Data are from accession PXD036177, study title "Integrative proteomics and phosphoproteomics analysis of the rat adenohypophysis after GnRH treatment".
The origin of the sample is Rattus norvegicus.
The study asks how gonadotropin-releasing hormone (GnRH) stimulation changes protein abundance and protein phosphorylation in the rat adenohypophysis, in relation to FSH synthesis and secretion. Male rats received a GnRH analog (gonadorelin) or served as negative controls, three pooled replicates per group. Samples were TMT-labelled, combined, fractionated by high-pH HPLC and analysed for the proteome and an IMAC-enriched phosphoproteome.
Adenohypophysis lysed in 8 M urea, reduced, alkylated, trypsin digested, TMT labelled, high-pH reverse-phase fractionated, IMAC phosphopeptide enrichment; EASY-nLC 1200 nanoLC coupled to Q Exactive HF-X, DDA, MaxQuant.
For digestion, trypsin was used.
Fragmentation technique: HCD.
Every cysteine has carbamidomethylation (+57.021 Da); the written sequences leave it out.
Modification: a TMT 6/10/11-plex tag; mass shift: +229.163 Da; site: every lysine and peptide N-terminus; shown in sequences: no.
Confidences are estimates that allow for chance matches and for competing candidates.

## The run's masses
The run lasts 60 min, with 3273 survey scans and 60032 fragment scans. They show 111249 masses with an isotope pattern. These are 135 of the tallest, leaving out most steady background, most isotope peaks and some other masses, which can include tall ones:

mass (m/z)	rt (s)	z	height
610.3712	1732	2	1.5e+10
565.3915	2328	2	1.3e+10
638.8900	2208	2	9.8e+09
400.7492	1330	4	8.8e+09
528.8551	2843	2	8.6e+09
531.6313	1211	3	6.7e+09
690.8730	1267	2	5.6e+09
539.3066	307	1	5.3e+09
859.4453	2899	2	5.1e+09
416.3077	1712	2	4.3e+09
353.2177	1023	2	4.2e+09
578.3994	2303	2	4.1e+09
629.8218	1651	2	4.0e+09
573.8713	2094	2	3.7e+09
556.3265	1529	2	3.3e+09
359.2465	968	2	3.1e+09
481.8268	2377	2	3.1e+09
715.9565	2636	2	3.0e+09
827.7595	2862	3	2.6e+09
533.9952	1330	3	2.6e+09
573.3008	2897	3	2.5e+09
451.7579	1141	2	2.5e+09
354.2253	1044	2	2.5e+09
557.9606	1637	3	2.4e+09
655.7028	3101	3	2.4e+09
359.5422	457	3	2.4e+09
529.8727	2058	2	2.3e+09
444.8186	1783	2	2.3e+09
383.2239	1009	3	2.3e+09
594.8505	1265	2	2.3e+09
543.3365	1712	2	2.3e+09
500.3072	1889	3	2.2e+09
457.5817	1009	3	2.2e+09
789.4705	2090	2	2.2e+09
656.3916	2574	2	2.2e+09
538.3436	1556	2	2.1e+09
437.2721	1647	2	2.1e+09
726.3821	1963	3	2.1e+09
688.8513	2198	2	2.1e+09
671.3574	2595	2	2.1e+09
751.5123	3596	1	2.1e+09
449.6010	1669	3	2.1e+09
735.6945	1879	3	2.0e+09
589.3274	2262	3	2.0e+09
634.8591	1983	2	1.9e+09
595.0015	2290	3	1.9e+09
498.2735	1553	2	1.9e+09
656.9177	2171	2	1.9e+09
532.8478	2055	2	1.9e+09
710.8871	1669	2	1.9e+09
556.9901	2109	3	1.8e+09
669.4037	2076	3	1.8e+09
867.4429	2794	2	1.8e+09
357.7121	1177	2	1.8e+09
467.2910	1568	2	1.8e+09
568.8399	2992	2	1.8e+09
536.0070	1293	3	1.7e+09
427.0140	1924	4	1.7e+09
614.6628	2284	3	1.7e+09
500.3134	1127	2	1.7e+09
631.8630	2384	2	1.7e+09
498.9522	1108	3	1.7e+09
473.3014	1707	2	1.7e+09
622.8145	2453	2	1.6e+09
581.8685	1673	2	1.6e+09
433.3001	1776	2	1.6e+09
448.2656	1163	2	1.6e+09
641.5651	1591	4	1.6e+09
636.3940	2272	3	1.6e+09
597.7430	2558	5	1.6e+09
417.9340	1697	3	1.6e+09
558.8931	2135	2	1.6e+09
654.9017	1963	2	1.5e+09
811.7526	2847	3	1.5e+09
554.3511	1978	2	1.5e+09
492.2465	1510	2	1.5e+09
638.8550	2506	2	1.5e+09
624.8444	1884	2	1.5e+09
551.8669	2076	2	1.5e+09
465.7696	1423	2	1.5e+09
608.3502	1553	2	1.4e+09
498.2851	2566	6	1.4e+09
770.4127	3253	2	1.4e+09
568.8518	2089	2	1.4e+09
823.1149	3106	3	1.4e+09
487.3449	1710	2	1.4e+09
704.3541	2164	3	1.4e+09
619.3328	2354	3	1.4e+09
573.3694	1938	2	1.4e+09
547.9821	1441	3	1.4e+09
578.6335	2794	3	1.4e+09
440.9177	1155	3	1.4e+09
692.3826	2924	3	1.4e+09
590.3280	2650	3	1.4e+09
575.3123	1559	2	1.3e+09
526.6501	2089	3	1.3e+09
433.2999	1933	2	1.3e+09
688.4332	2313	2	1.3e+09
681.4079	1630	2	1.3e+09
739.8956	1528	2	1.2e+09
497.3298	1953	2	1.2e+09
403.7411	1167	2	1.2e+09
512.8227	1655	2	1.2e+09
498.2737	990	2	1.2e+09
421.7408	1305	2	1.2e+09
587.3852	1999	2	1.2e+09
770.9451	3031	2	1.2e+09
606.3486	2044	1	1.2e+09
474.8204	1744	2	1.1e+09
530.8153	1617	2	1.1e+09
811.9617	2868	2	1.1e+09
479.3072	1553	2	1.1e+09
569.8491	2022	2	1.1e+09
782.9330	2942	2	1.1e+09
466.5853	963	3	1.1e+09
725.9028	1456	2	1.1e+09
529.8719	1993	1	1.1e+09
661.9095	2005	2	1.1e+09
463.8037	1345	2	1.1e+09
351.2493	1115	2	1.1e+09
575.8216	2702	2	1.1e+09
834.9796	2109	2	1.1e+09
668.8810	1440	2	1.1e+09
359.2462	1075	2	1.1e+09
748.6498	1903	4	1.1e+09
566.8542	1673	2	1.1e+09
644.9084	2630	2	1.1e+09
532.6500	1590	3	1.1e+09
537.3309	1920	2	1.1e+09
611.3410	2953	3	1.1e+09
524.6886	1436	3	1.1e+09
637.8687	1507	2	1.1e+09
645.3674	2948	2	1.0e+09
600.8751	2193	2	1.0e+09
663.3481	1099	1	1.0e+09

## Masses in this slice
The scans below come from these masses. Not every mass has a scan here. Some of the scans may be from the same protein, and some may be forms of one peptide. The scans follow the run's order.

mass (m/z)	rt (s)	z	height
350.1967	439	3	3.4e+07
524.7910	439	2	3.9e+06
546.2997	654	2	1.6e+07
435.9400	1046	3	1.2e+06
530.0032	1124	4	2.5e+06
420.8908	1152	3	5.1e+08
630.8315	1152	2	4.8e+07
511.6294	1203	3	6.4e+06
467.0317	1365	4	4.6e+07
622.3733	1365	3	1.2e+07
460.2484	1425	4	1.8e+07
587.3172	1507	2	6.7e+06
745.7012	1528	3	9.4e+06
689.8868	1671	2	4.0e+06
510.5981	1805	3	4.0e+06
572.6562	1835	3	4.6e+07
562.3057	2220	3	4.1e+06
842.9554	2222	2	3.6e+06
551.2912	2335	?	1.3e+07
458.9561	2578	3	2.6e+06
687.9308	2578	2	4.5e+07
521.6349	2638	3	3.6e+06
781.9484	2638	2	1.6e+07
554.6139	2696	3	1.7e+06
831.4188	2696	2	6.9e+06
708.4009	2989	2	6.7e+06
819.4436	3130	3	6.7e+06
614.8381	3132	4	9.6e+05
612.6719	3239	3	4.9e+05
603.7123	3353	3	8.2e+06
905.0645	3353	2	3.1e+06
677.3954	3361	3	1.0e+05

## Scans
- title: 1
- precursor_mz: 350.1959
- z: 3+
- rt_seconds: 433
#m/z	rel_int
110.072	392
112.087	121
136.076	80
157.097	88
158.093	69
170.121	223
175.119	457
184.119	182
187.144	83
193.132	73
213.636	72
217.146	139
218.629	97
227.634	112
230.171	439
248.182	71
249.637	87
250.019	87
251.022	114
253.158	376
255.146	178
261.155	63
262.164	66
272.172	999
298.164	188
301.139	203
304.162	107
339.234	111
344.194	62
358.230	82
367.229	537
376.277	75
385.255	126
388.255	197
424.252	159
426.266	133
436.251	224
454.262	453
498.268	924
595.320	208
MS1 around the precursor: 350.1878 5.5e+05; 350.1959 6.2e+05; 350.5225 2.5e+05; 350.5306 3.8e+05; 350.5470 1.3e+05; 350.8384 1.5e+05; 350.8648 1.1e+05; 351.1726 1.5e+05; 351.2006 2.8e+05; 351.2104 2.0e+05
Matched peaks: imm H 110.072; imm R-NH3 112.087; y1-NH3 158.093; y1 175.119; b1²⁺ 184.119; b2-H2O²⁺ 218.629; b2²⁺ 227.634; tag ion 230.171; y4²⁺ 249.637; y2-NH3 255.146; y2 272.172; y5²⁺ 298.164; a1 339.234; parent-H2O³⁺ 344.194; b1 367.229; a2 426.266; b2-H2O 436.251; b2 454.262; y4 498.268; y5 595.320
Best candidate: HSPPEPR
Assignment confidence: confident, 99%
Other contenders: none in contention
Protein: Protein transport protein sec16 (Sec16a, A0A8I5ZTA3)

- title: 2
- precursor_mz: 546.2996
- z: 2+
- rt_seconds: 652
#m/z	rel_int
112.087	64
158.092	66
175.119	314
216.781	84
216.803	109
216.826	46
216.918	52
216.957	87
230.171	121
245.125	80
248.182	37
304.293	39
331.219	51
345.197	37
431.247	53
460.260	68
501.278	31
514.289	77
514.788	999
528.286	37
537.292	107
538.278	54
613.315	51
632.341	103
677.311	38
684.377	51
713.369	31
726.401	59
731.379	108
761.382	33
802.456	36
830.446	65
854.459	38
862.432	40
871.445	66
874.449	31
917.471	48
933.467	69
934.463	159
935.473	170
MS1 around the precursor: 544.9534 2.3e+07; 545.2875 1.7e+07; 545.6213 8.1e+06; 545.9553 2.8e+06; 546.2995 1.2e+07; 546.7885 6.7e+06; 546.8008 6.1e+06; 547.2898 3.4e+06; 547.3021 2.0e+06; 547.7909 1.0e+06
Matched peaks: imm R-NH3 112.087; y1-NH3 158.092; y1 175.119; tag ion 230.171; y2-NH3 245.125; b1 331.219; b2 460.260; y5-NH3 528.286; parent-H2O²⁺ 537.292; y6 632.341; b5-H2O 713.369; b5 731.379; y7 761.382; a6 802.456; b6 830.446; b7 917.471
Best candidate: TESPSVSR
Assignment confidence: probable, 95%
Other contenders: none in contention
Protein: Acyl-CoA dehydrogenase family member 11 (Acad11, B3DMA2)

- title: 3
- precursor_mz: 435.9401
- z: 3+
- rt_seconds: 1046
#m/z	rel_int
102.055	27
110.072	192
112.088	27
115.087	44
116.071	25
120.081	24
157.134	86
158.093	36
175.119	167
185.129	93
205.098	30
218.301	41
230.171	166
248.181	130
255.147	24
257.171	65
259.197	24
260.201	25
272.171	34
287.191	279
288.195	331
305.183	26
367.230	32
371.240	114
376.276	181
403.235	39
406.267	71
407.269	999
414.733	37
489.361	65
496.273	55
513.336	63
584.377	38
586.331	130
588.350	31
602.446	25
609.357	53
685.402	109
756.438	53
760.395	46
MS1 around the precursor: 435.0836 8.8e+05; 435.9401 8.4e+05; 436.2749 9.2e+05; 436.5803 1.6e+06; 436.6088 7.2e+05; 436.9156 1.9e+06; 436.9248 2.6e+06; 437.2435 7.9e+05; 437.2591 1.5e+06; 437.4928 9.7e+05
Matched peaks: imm E 102.055; imm H 110.072; tag ion 230.171; y2²⁺ 257.171; b3²⁺ 305.183; b1 367.230; y1 376.276; b2 496.273; y2 513.336; y3 584.377; b3 609.357
Best candidate: HELLAHK
Assignment confidence: confident, 99%
Other contenders: none in contention
Protein: Acid ceramidase (Asah1, Q6P7S1)

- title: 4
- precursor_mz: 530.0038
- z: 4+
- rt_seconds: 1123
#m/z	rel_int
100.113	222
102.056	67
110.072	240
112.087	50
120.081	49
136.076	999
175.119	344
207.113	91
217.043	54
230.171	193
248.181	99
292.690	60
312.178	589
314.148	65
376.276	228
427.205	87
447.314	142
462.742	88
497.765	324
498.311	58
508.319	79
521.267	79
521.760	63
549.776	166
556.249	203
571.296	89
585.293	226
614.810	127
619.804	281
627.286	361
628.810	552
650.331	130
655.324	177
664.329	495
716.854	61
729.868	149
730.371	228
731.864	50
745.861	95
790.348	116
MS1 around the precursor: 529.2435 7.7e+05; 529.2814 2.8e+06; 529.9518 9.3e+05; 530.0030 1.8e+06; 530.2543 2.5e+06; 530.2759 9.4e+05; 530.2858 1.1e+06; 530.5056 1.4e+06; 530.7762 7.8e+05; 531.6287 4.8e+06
Matched peaks: imm E 102.056; imm H 110.072; imm R-NH3 112.087; imm Y 136.076; y1 175.119; tag ion 230.171; y2 312.178; y5²⁺ 314.148; y3 427.205; b5²⁺ 462.742; b7²⁺ 549.776; y4 556.249; b8²⁺ 585.293; b9-H2O²⁺ 619.804; y5 627.286; b9²⁺ 628.810; b10-H2O²⁺ 655.324; b10²⁺ 664.329; b11²⁺ 745.861; y6 790.348
Best candidate: YRPYDSSASAYAEN[Deamidated]HR
Assignment confidence: confident, 99%
Other contenders: none in contention
Protein: Protein transport protein sec16 (Sec16a, A0A8I5ZTA3)

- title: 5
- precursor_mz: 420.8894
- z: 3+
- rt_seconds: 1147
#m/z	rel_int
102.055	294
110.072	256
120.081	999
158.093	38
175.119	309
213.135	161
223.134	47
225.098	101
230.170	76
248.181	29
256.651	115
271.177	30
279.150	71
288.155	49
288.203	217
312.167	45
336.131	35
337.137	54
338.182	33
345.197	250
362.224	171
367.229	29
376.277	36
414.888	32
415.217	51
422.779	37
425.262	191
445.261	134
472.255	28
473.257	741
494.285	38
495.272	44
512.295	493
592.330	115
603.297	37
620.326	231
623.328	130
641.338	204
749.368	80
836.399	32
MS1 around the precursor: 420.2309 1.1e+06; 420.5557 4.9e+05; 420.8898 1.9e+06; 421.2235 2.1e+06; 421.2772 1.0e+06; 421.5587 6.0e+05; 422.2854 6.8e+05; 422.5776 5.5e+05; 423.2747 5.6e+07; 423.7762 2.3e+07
Matched peaks: imm E 102.055; imm H 110.072; imm F 120.081; y1-NH3 158.093; y1 175.119; y3²⁺ 213.135; SH internal 225.098; tag ion 230.170; y4²⁺ 256.651; y2-NH3 271.177; y2 288.203; y5-H2O²⁺ 312.167; SHL internal 338.182; b1 345.197; parent-H2O³⁺ 414.888; parent-NH3³⁺ 415.217; y3 425.262; a2 445.261; b2 473.257; y4-H2O 494.285; y4-NH3 495.272; y4 512.295; a3 592.330; b3-NH3 603.297; b3 620.326; y5-H2O 623.328; y5 641.338; b4 749.368; b5 836.399
Best candidate: DQFESHLR
Assignment confidence: confident, 99%
Other contenders: none in contention
Protein: Acid ceramidase (Asah1, Q6P7S1)

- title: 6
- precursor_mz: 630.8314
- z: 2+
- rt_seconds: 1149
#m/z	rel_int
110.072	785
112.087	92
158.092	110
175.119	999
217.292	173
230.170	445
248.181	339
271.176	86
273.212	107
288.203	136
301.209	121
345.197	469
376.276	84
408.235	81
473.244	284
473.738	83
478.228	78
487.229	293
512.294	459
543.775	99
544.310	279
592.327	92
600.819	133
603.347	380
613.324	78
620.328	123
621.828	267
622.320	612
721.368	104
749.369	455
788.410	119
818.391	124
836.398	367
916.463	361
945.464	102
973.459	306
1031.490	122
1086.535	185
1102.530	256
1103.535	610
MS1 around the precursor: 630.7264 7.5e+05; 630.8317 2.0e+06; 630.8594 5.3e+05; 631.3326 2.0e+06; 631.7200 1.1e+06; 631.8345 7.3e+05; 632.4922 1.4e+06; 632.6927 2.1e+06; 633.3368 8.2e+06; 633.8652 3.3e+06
The same neutral mass as scan 5, in a different charge state and at about the same time. Shared peaks include scan 5's b1, b3, b4, b5, y1, y2 and y4.
Matched peaks: imm H 110.072; imm R-NH3 112.087; y1-NH3 158.092; y1 175.119; tag ion 230.170; y2-NH3 271.176; y2 288.203; b1 345.197; y3-NH3 408.235; b6-H2O²⁺ 478.228; b6²⁺ 487.229; y4 512.294; b7²⁺ 543.775; a3 592.327; b3 620.328; parent-H2O²⁺ 621.828; parent-NH3²⁺ 622.320; a4 721.368; b4 749.369; y6 788.410; b5-H2O 818.391; b5 836.398; y7 916.463; a6 945.464; b6 973.459; b7 1086.535
Best candidate: DQFESHLR
Assignment confidence: confident, 99%
Other contenders: none in contention
Protein: Acid ceramidase (Asah1, Q6P7S1)

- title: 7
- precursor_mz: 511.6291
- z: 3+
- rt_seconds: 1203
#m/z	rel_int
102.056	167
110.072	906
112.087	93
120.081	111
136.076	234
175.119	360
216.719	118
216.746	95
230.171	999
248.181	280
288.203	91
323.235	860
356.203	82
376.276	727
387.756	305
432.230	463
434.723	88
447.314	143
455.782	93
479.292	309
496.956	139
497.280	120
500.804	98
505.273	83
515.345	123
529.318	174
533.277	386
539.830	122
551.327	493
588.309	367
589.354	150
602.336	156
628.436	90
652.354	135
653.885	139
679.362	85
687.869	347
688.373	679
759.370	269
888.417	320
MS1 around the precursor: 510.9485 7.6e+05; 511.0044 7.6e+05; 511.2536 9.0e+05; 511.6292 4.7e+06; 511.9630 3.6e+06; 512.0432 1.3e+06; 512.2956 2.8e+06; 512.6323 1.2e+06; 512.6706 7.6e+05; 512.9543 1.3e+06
Matched peaks: imm E 102.056; imm R-NH3 112.087; tag ion 230.171; y3²⁺ 323.235; y1 376.276; y4²⁺ 387.756; b2 432.230; y6²⁺ 500.804; b3 533.277; y7²⁺ 551.327; y3-NH3 628.436; b5 759.370; b6 888.417
Best candidate: SDTPEELRK
Assignment confidence: confident, 99%
Other contenders: none in contention
Protein: Helicase-like transcription factor (Hltf, A0A8I6AF43)

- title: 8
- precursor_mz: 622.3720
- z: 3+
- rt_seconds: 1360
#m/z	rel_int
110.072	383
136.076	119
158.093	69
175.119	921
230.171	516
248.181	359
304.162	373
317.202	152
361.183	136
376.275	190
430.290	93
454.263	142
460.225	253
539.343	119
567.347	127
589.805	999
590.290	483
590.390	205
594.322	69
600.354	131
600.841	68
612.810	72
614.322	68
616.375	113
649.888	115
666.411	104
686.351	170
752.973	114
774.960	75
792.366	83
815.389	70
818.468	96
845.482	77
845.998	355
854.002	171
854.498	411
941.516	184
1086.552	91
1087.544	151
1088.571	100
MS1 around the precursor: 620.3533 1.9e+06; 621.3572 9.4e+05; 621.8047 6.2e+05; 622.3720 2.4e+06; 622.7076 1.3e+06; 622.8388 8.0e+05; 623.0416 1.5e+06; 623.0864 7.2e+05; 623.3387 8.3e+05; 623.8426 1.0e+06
Matched peaks: imm H 110.072; y1-NH3 158.093; y1 175.119; tag ion 230.171; b1 317.202; y3 361.183; b2 454.263; b3 567.347; b7²⁺ 590.390; y9²⁺ 600.354; parent-H2O³⁺ 616.375; y10²⁺ 649.888; b4 666.411; y6 686.351; b10²⁺ 752.973; y12²⁺ 774.960; b12²⁺ 845.998
Best candidate: SHLVGVKPVEADR
Assignment confidence: confident, 99%
Other contenders: none in contention
Protein: Protein transport protein sec16 (Sec16a, A0A8I5ZTA3)

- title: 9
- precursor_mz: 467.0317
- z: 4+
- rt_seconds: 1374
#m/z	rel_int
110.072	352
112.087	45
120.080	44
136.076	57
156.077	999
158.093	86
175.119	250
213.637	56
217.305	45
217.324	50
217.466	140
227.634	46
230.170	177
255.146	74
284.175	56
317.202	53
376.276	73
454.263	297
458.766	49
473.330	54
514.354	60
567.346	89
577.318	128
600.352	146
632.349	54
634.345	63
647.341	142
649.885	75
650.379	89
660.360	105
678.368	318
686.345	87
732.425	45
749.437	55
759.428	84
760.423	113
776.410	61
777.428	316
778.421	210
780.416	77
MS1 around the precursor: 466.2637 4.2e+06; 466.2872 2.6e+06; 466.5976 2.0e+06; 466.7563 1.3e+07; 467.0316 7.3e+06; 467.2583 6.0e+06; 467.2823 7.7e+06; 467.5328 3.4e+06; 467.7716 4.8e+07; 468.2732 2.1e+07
The same neutral mass as scan 8, in a different charge state and at about the same time. Shared peaks include scan 8's b1, b2, b3, y1, y6, y9²⁺ and y10²⁺.
Matched peaks: imm H 110.072; imm R-NH3 112.087; y1-NH3 158.093; y1 175.119; b2²⁺ 227.634; tag ion 230.170; b3²⁺ 284.175; b1 317.202; b2 454.263; GVK internal 514.354; b3 567.346; y9²⁺ 600.352; y10²⁺ 649.885; y6 686.345
Best candidate: SHLVGVKPVEADR
Assignment confidence: confident, 99%
Other contenders: none in contention
Protein: Protein transport protein sec16 (Sec16a, A0A8I5ZTA3)

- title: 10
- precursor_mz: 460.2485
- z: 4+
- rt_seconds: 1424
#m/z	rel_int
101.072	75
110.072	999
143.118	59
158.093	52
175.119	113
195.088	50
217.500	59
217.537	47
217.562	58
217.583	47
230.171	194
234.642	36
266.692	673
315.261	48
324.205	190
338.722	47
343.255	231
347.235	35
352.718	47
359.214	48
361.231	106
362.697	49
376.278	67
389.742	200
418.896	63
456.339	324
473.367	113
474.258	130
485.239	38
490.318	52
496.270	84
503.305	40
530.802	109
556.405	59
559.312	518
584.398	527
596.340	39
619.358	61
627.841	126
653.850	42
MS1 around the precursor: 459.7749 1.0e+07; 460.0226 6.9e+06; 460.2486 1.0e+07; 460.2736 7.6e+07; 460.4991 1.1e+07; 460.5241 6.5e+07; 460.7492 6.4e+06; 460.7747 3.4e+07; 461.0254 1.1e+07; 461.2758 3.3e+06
Matched peaks: imm H 110.072; tag ion 230.171; b1 359.214; b4²⁺ 362.697; y1 376.278; b6²⁺ 485.239; y2 490.318; b2 496.270; y3 619.358
Best candidate: EHLDMNLHENK
Assignment confidence: confident, 99%
Other contenders: none in contention
Protein: THUMP domain containing 3 (Thumpd3, A0A8I6A2Z6)

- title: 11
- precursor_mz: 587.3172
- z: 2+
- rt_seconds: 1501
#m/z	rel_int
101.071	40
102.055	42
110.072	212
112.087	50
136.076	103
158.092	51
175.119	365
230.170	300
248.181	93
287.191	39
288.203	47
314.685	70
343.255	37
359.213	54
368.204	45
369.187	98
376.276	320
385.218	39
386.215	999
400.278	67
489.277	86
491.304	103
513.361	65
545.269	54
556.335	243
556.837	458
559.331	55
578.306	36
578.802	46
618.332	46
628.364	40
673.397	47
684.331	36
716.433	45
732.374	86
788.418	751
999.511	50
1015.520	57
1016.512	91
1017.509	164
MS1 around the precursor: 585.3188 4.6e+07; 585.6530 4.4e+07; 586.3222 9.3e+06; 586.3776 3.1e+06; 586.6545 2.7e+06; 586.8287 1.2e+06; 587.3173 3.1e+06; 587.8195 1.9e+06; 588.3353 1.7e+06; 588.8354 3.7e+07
Matched peaks: imm R-NH3 112.087; y1-NH3 158.092; y1 175.119; tag ion 230.170; b1 287.191; y3-H2O 368.204; y3-NH3 369.187; y3 386.215; b2 400.278; b3 513.361; parent-H2O²⁺ 578.306; parent-NH3²⁺ 578.802; b4 673.397; b5 788.418; b7 999.511
Best candidate: GLLCDPNR
Assignment confidence: confident, 98%
Other contenders: none in contention
Protein: Melanotransferrin (Meltf, A6IRV3)

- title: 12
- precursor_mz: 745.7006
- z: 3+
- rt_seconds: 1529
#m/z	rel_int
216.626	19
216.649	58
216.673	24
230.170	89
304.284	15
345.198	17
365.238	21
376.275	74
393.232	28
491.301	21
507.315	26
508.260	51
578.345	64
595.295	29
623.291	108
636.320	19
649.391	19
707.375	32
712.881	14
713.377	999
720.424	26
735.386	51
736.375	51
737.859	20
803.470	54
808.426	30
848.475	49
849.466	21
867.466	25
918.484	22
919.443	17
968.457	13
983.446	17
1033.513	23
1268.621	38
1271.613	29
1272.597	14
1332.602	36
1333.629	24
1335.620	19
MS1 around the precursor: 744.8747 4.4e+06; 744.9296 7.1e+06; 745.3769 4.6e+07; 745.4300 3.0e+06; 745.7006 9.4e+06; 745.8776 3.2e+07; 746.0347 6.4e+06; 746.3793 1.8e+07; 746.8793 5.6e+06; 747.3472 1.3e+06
Matched peaks: no ion series assigned
Best candidate: unknown

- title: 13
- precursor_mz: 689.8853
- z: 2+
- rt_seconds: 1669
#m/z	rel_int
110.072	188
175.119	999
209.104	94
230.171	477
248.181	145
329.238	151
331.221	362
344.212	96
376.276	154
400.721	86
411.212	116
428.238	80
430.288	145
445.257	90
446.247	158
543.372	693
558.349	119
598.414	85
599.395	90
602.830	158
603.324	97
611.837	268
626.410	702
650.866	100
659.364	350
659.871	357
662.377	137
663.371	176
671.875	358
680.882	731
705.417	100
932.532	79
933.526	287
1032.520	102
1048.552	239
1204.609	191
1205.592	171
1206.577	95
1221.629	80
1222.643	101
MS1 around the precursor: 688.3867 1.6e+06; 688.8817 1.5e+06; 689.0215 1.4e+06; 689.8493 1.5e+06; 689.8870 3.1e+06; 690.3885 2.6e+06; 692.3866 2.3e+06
Matched peaks: y1 175.119; tag ion 230.171; y2 331.221; b1 344.212; b2-NH3 428.238; b2 445.257; y3 446.247; b3 558.349; b8²⁺ 602.830; parent-H2O²⁺ 680.882; b4 705.417; b6 933.526; b7 1048.552
Best candidate: NTLFLDDRR
Assignment confidence: confident, 99%
Other contenders: none in contention
Protein: Acid ceramidase (Asah1, Q6P7S1)

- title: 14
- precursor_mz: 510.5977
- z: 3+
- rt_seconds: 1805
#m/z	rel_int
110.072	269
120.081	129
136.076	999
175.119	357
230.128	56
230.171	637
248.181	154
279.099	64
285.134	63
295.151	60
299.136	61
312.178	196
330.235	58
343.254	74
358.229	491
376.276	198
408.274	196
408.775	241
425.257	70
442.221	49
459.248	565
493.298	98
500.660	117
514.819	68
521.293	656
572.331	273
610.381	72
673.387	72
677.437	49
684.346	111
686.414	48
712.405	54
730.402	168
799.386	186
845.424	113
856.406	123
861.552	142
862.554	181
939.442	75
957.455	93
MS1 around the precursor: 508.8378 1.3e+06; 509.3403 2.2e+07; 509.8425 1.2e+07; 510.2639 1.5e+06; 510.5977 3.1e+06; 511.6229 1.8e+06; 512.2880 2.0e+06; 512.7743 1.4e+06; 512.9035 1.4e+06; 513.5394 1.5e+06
Matched peaks: imm H 110.072; imm F 120.081; imm Y 136.076; y1 175.119; y3²⁺ 230.128; tag ion 230.171; YD internal 279.099; FH internal 285.134; y2-NH3 295.151; y2 312.178; a1 330.235; b1 358.229; y3-NH3 442.221; y3 459.248; a2 493.298; b2 521.293; y4 572.331; y5 673.387; y6 730.402; b4 799.386; y7 845.424; b5 856.406; b6-H2O 939.442; b6 957.455
Best candidate: QYYDGTIFHR at M+1
Assignment confidence: confident, 99%
Other contenders: none in contention
Protein: RING-type E3 ubiquitin-protein ligase PPIL2 (Ppil2, A6JSN3)

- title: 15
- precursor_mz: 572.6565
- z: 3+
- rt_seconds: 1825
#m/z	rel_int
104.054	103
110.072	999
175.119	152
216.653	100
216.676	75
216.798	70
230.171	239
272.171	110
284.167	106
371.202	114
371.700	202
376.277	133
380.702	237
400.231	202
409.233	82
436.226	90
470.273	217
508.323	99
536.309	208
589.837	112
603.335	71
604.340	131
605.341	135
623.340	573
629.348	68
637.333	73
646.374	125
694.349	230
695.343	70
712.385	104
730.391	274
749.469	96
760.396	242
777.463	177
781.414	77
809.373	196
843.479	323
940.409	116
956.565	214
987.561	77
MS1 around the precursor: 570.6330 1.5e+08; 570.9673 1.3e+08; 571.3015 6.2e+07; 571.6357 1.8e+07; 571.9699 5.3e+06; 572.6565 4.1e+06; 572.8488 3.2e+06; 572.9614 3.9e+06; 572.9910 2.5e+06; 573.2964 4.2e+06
Matched peaks: imm H 110.072; tag ion 230.171; y4-H2O²⁺ 371.700; y1 376.277; y4²⁺ 380.702; y2 536.309; y3 623.340; b5 629.348; b6-H2O 712.385; b6 730.391; y4 760.396; b7 843.479; b8 956.565
Best candidate: DVGAGTLLHSCK
Assignment confidence: confident, 99%
Other contenders: none in contention
Protein: Cytosolic non-specific dipeptidase (Cndp2, Q6Q0N1)

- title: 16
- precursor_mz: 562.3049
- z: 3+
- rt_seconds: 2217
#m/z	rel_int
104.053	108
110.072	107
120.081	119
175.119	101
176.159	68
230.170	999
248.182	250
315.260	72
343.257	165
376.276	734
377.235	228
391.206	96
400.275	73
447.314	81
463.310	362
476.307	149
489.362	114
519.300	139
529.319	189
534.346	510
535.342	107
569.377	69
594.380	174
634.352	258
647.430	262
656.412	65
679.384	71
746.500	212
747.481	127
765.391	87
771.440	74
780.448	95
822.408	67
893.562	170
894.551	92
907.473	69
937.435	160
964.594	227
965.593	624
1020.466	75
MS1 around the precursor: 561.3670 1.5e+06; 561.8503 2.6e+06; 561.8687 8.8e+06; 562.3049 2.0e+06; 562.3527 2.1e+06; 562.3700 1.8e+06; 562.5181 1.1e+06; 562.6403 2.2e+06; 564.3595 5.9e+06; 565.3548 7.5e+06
Matched peaks: imm M 104.053; tag ion 230.170; y1 376.276; y2 463.310; y3 534.346; b4 634.352; y4 647.430; b5 765.391; b6 822.408; b7 937.435; b8-H2O 1020.466
Best candidate: TMATMGDTLASK
Assignment confidence: confident, 99%
Other contenders: none in contention
Protein: Protein transport protein sec16 (Sec16a, A0A8I5ZTA3)
Probable second peptide in the scan: TSTPQGLDSPALLR [z=3] - y1 175.119; b3 519.300; y5 569.377; y6 656.412; y7 771.440

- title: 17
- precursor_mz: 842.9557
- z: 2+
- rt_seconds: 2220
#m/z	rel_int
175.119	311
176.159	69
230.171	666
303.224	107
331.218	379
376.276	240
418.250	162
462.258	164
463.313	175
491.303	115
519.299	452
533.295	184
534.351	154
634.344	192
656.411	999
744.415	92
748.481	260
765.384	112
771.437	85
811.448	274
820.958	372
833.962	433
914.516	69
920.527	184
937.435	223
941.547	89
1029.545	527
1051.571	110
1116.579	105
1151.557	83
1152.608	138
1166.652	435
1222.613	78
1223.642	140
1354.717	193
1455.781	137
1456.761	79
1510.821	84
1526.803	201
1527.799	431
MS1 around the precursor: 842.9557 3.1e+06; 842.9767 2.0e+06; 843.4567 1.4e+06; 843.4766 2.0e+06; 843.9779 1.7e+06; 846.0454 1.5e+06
The same neutral mass as scan 16, at another charge and at about the same time. Recurring here: that scan's b4, b5, b7, y1, y2 and y3.
Matched peaks: tag ion 230.171; a1 303.224; b1 331.218; y1 376.276; b2 462.258; y2 463.313; b3 533.295; y3 534.351; b4 634.344; y5 748.481; b5 765.384; parent-H2O²⁺ 833.962; y7 920.527; b7 937.435; y8 1051.571; b9 1151.557; y9 1152.608; b10 1222.613; y10 1223.642; y11 1354.717
Best candidate: TMATMGDTLASK
Assignment confidence: confident, 99%
Other contenders: none in contention
Protein: Protein transport protein sec16 (Sec16a, A0A8I5ZTA3)
Probable second peptide in the scan: TSTPQGLDSPALLR [z=2] - y1 175.119; b2 418.250; b3 519.299; y6 656.411; b5 744.415; y7 771.437; b7 914.516; y9 941.547; b8 1029.545; b9 1116.579; y11 1166.652

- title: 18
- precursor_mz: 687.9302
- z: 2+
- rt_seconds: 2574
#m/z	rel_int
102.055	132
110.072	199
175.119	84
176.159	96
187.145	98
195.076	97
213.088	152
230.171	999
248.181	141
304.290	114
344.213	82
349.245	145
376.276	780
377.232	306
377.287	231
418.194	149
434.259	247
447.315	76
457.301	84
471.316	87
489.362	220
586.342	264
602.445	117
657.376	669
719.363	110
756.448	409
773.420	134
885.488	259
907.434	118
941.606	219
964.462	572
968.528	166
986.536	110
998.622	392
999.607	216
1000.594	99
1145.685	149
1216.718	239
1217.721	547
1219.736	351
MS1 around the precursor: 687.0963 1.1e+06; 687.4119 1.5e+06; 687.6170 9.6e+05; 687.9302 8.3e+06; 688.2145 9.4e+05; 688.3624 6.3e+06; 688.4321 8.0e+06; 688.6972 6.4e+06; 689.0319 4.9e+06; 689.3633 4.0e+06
Matched peaks: tag ion 230.171; a1 349.245; y1 376.276; b1 377.232; b2 434.259; y2 489.362; y3 602.445; b6 773.420; y7 941.606; y8 998.622
Best candidate: FGPGGQLLK
Assignment confidence: confident, 99%
Other contenders: none in contention
Protein: Protein transport protein sec16 (Sec16a, A0A8I5ZTA3)

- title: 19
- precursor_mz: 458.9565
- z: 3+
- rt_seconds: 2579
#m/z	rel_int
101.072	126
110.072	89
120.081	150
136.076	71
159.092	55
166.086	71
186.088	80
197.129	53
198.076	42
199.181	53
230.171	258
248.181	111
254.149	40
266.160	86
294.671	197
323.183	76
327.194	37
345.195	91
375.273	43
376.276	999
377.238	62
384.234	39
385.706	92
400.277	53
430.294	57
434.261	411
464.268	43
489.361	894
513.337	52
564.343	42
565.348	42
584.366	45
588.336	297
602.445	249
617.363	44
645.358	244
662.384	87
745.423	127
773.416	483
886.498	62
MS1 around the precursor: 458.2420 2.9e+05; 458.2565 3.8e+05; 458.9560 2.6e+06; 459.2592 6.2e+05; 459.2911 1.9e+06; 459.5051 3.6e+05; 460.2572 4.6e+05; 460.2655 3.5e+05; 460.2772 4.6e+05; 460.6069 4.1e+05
The same neutral mass as scan 18, at another charge and at about the same time. The peaks in common include scan 18's b1, b2, b6, y1, y2 and y3.
Matched peaks: imm Q 101.072; imm F 120.081; GQ internal 186.088; tag ion 230.171; y1 376.276; b1 377.238; b2 434.261; y2 489.361; b4 588.336; y3 602.445; a5 617.363; b5 645.358; a6 745.423; b6 773.416; b7 886.498
Best candidate: FGPGGQLLK
Assignment confidence: confident, 99%
Other contenders: none in contention
Protein: Protein transport protein sec16 (Sec16a, A0A8I5ZTA3)

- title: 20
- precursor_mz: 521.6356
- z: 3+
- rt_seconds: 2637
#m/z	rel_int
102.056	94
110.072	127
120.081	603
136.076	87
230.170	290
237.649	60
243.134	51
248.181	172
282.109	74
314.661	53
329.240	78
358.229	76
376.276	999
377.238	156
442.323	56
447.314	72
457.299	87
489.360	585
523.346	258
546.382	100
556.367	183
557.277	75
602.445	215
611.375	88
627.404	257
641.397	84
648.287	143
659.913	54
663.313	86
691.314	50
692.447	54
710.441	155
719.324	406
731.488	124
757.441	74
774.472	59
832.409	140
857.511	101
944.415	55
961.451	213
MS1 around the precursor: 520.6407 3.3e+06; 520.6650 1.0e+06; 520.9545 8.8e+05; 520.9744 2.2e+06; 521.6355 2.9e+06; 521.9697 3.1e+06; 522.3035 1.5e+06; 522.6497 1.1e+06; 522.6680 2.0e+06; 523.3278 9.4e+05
Matched peaks: imm E 102.056; tag ion 230.170; LE internal 243.134; y1 376.276; y2 489.360; y3 602.445; b3 648.287; b4 719.324; y4 731.488; b5 832.409; b6 961.451
Best candidate: EECALEIIK
Assignment confidence: confident, 99%
Other contenders: none in contention
Protein: RNA-directed DNA polymerase (Hsd11b1, Q6TUH9)

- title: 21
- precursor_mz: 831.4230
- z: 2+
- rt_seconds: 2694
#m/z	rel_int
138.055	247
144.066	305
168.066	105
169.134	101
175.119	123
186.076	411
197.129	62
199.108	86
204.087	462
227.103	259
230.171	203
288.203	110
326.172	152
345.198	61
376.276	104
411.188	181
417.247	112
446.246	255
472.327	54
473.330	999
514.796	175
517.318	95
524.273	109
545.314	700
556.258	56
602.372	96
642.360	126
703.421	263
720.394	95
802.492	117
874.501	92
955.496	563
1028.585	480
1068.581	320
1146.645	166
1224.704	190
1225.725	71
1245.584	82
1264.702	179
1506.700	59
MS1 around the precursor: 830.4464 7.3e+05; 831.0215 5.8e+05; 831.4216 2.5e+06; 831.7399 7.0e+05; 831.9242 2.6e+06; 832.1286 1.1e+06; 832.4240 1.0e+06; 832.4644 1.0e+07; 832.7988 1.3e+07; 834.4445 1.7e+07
Matched peaks: y1 175.119; tag ion 230.171; y2 288.203; b1 345.198; y3 417.247; b9 1245.584
Best candidate: DSSYSFTLDELR
Assignment confidence: probable, 90%
Other contenders: none in contention
Protein: Melanotransferrin (Meltf, A6IRV3)

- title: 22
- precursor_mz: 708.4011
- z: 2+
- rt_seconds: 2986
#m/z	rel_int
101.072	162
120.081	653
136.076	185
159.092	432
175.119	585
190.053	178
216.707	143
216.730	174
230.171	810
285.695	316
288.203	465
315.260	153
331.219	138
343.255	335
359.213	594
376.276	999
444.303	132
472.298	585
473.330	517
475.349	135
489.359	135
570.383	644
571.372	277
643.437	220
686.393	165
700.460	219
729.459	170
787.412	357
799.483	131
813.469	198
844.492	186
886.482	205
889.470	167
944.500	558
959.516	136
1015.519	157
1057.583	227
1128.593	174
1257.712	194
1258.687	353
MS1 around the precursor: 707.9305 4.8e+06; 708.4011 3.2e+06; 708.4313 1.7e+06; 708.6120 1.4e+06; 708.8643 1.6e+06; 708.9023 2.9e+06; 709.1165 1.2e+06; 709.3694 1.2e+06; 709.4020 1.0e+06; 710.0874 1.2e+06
Matched peaks: imm F 120.081; imm W 159.092; y1 175.119; tag ion 230.171; y2 288.203; a1 331.219; b1 359.213; a2 444.303; b2 472.298; b5 813.469; y7 944.500; y8 1057.583; b7 1128.593
Best candidate: ELPPFWELR
Assignment confidence: likely, 75%
Other contenders: none in contention
Protein: Helicase-like transcription factor (Hltf, A0A8I6AF43), if the peptide is right

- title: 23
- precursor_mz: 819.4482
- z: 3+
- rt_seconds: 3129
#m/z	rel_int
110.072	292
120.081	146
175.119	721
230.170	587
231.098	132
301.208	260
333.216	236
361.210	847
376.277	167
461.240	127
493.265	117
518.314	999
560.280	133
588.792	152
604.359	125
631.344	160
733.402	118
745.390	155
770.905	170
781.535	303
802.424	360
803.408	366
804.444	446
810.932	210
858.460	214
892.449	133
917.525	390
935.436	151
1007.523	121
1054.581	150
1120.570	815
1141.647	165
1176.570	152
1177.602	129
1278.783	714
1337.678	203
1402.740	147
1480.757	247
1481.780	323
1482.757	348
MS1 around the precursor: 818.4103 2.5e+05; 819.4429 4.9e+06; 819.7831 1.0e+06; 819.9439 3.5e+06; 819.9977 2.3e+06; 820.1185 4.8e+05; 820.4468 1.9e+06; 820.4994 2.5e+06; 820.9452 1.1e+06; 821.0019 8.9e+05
Matched peaks: imm H 110.072; tag ion 230.170; y1 376.277; y3 604.359; y4 733.402; y5 804.444; y6 917.525; b6 935.436; y7 1054.581; b9 1176.570; b11 1402.740
Best candidate: DSPDQYLAGLLHLAENNK
Assignment confidence: probable, 90%
Other contenders: none in contention
Protein: Deoxyribonuclease TATDN1 (Tatdn1, A0A8I6AHP3)

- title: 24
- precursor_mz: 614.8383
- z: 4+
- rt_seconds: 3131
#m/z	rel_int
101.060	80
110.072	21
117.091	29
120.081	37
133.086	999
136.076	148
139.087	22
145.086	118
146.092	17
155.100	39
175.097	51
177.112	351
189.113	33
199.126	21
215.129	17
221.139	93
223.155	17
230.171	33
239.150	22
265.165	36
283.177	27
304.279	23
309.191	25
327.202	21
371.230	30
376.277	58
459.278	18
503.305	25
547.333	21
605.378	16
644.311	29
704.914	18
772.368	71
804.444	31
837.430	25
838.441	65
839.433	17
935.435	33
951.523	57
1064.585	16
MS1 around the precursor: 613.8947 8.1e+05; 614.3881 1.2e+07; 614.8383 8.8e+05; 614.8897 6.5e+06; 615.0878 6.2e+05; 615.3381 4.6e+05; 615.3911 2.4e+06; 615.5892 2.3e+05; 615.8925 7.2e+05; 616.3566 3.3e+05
Same neutral mass as scan 23, in a different charge state and at about the same time. The peaks in common include that scan's b6, y1 and y5.
Matched peaks: imm H 110.072; imm Y 136.076; tag ion 230.171; y1 376.277; b4 644.311; y11²⁺ 704.914; b5 772.368; y5 804.444; b6 935.435
Best candidate: DSPDQYLAGLLHLAENNK
Assignment confidence: probable, 90%
Other contenders: none in contention
Protein: Deoxyribonuclease TATDN1 (Tatdn1, A0A8I6AHP3)

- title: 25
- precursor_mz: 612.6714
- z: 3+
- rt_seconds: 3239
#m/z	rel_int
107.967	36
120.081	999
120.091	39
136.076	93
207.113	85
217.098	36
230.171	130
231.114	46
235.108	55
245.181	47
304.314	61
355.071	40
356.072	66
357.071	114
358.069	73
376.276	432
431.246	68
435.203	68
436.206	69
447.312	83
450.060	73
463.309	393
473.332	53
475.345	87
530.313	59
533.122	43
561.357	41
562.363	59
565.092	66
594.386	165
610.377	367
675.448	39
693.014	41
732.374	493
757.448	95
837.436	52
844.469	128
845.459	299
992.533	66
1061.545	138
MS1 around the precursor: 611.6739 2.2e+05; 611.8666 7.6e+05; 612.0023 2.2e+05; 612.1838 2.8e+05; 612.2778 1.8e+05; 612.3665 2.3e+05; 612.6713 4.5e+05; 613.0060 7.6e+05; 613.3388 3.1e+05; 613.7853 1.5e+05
Matched peaks: imm F 120.081; FS-CO internal 207.113; FS-H2O internal 217.098; tag ion 230.171; FS internal 235.108; y1 376.276; b2 431.246; y2 463.309; b3 530.313; y3 610.377; b5 732.374; y4 757.448; b6 845.459; b7 992.533; b8-H2O 1061.545
Best candidate: SNVSDLFSFFSK
Assignment confidence: confident, 99%
Other contenders: none in contention
Protein: Helicase-like transcription factor (Hltf, A0A8I6AF43)

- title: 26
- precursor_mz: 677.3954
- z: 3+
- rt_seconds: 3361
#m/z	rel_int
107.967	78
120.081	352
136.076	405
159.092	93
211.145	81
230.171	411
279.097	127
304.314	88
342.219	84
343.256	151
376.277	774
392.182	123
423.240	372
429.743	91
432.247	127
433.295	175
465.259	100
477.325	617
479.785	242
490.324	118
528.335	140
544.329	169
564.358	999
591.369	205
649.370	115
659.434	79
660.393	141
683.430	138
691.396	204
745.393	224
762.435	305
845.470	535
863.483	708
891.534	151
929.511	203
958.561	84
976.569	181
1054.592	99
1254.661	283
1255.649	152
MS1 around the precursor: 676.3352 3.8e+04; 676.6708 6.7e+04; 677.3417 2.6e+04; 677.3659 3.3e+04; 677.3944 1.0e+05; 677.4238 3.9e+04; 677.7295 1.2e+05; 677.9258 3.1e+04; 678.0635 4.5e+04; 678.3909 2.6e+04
Matched peaks: imm F 120.081; imm Y 136.076; tag ion 230.171; YD internal 279.097; y1 376.277; IYD internal 392.182; y2 477.325; b3 544.329; y3 564.358; y4-H2O 659.434; b4 691.396; b5 762.435; b6-H2O 845.470; b6 863.483; y6 891.534; b7-H2O 958.561; b7 976.569; y7 1054.592; b9 1254.661
Best candidate: NLSFATIYDVLSTK
Assignment confidence: confident, 98%
Other contenders: none in contention
Protein: Acid ceramidase (Asah1, Q6P7S1)

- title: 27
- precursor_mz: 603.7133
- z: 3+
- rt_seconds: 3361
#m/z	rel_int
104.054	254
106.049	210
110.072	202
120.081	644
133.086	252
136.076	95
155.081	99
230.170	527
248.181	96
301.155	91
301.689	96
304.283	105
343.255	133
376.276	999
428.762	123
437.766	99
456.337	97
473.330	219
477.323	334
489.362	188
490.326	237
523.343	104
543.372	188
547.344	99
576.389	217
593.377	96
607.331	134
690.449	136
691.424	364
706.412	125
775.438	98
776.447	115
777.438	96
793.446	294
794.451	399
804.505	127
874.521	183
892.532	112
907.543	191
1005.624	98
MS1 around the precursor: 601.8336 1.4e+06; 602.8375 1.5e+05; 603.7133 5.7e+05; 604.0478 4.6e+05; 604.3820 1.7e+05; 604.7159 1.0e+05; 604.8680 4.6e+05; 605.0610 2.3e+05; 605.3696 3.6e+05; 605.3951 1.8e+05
Matched peaks: imm F 120.081; tag ion 230.170; b1 343.255; y1 376.276; y2 477.323; b3 543.372; y3 576.389; b4 690.449; y4 691.424; y5 804.505; b6-H2O 874.521; b6 892.532; b7 1005.624
Best candidate: LTVFTTLIDVTK
Assignment confidence: confident, 99%
Other contenders: none in contention
Protein: Acid ceramidase (Asah1, Q6P7S1)

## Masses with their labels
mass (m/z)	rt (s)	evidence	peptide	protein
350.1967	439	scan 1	HSPPEPR	Sec16a
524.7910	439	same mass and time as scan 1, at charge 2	HSPPEPR	Sec16a
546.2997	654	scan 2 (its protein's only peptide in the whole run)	TESPSVSR	Acad11 (rests on one peptide)
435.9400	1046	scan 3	HELLAHK	Asah1
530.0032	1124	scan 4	YRPYDSSASAYAEN[Deamidated]HR	Sec16a
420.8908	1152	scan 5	DQFESHLR	Asah1
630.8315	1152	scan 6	DQFESHLR	Asah1
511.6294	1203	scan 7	SDTPEELRK	Hltf
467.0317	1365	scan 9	SHLVGVKPVEADR	Sec16a
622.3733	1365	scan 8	SHLVGVKPVEADR	Sec16a
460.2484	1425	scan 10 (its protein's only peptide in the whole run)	EHLDMNLHENK	Thumpd3 (rests on one peptide)
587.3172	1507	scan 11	GLLCDPNR	Meltf
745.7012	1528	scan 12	unknown	-
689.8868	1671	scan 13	NTLFLDDRR	Asah1
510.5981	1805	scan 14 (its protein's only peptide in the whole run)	QYYDGTIFHR at M+1	Ppil2 (rests on one peptide)
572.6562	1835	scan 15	DVGAGTLLHSCK	Cndp2
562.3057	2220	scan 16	TMATMGDTLASK	Sec16a
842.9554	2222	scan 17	TMATMGDTLASK	Sec16a
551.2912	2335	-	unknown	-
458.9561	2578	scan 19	FGPGGQLLK	Sec16a
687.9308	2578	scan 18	FGPGGQLLK	Sec16a
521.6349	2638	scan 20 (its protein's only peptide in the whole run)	EECALEIIK	Hsd11b1 (rests on one peptide)
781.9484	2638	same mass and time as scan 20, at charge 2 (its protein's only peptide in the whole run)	EECALEIIK	Hsd11b1 (rests on one peptide)
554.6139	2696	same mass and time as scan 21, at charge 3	DSSYSFTLDELR	Meltf
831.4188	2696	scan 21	DSSYSFTLDELR	Meltf
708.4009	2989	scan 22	ELPPFWELR (uncertain)	Hltf, if the peptide is right
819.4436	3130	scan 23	DSPDQYLAGLLHLAENNK	Tatdn1
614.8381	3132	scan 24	DSPDQYLAGLLHLAENNK	Tatdn1
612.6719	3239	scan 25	SNVSDLFSFFSK	Hltf
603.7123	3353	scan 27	LTVFTTLIDVTK	Asah1
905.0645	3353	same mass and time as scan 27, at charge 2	LTVFTTLIDVTK	Asah1
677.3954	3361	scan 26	NLSFATIYDVLSTK	Asah1

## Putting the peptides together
- Scans 1, 4, 8, 9, 16, 17, 18 and 19: 5 peptides of Protein transport protein sec16 (Sec16a, A0A8I5ZTA3). These scans cover residues 630-642, 1203-1218, 1457-1465, 1725-1736 and 2045-2051 of its 2366 residues.
- Scans 3, 5, 6, 13, 26 and 27: 5 peptides of Acid ceramidase (Asah1, Q6P7S1). These scans cover residues 62-68, 325-333, 347-360 and 366-385 of its 394 residues.
- Scans 7 and 25: 2 peptides of Helicase-like transcription factor (Hltf, A0A8I6AF43). These scans cover residues 370-381 and 743-751 of its 1018 residues. Scan 22 may belong here too.
- Scans 11 and 21: 2 peptides of Melanotransferrin (Meltf, A6IRV3). These scans cover residues 354-361 and 460-471 of its 738 residues.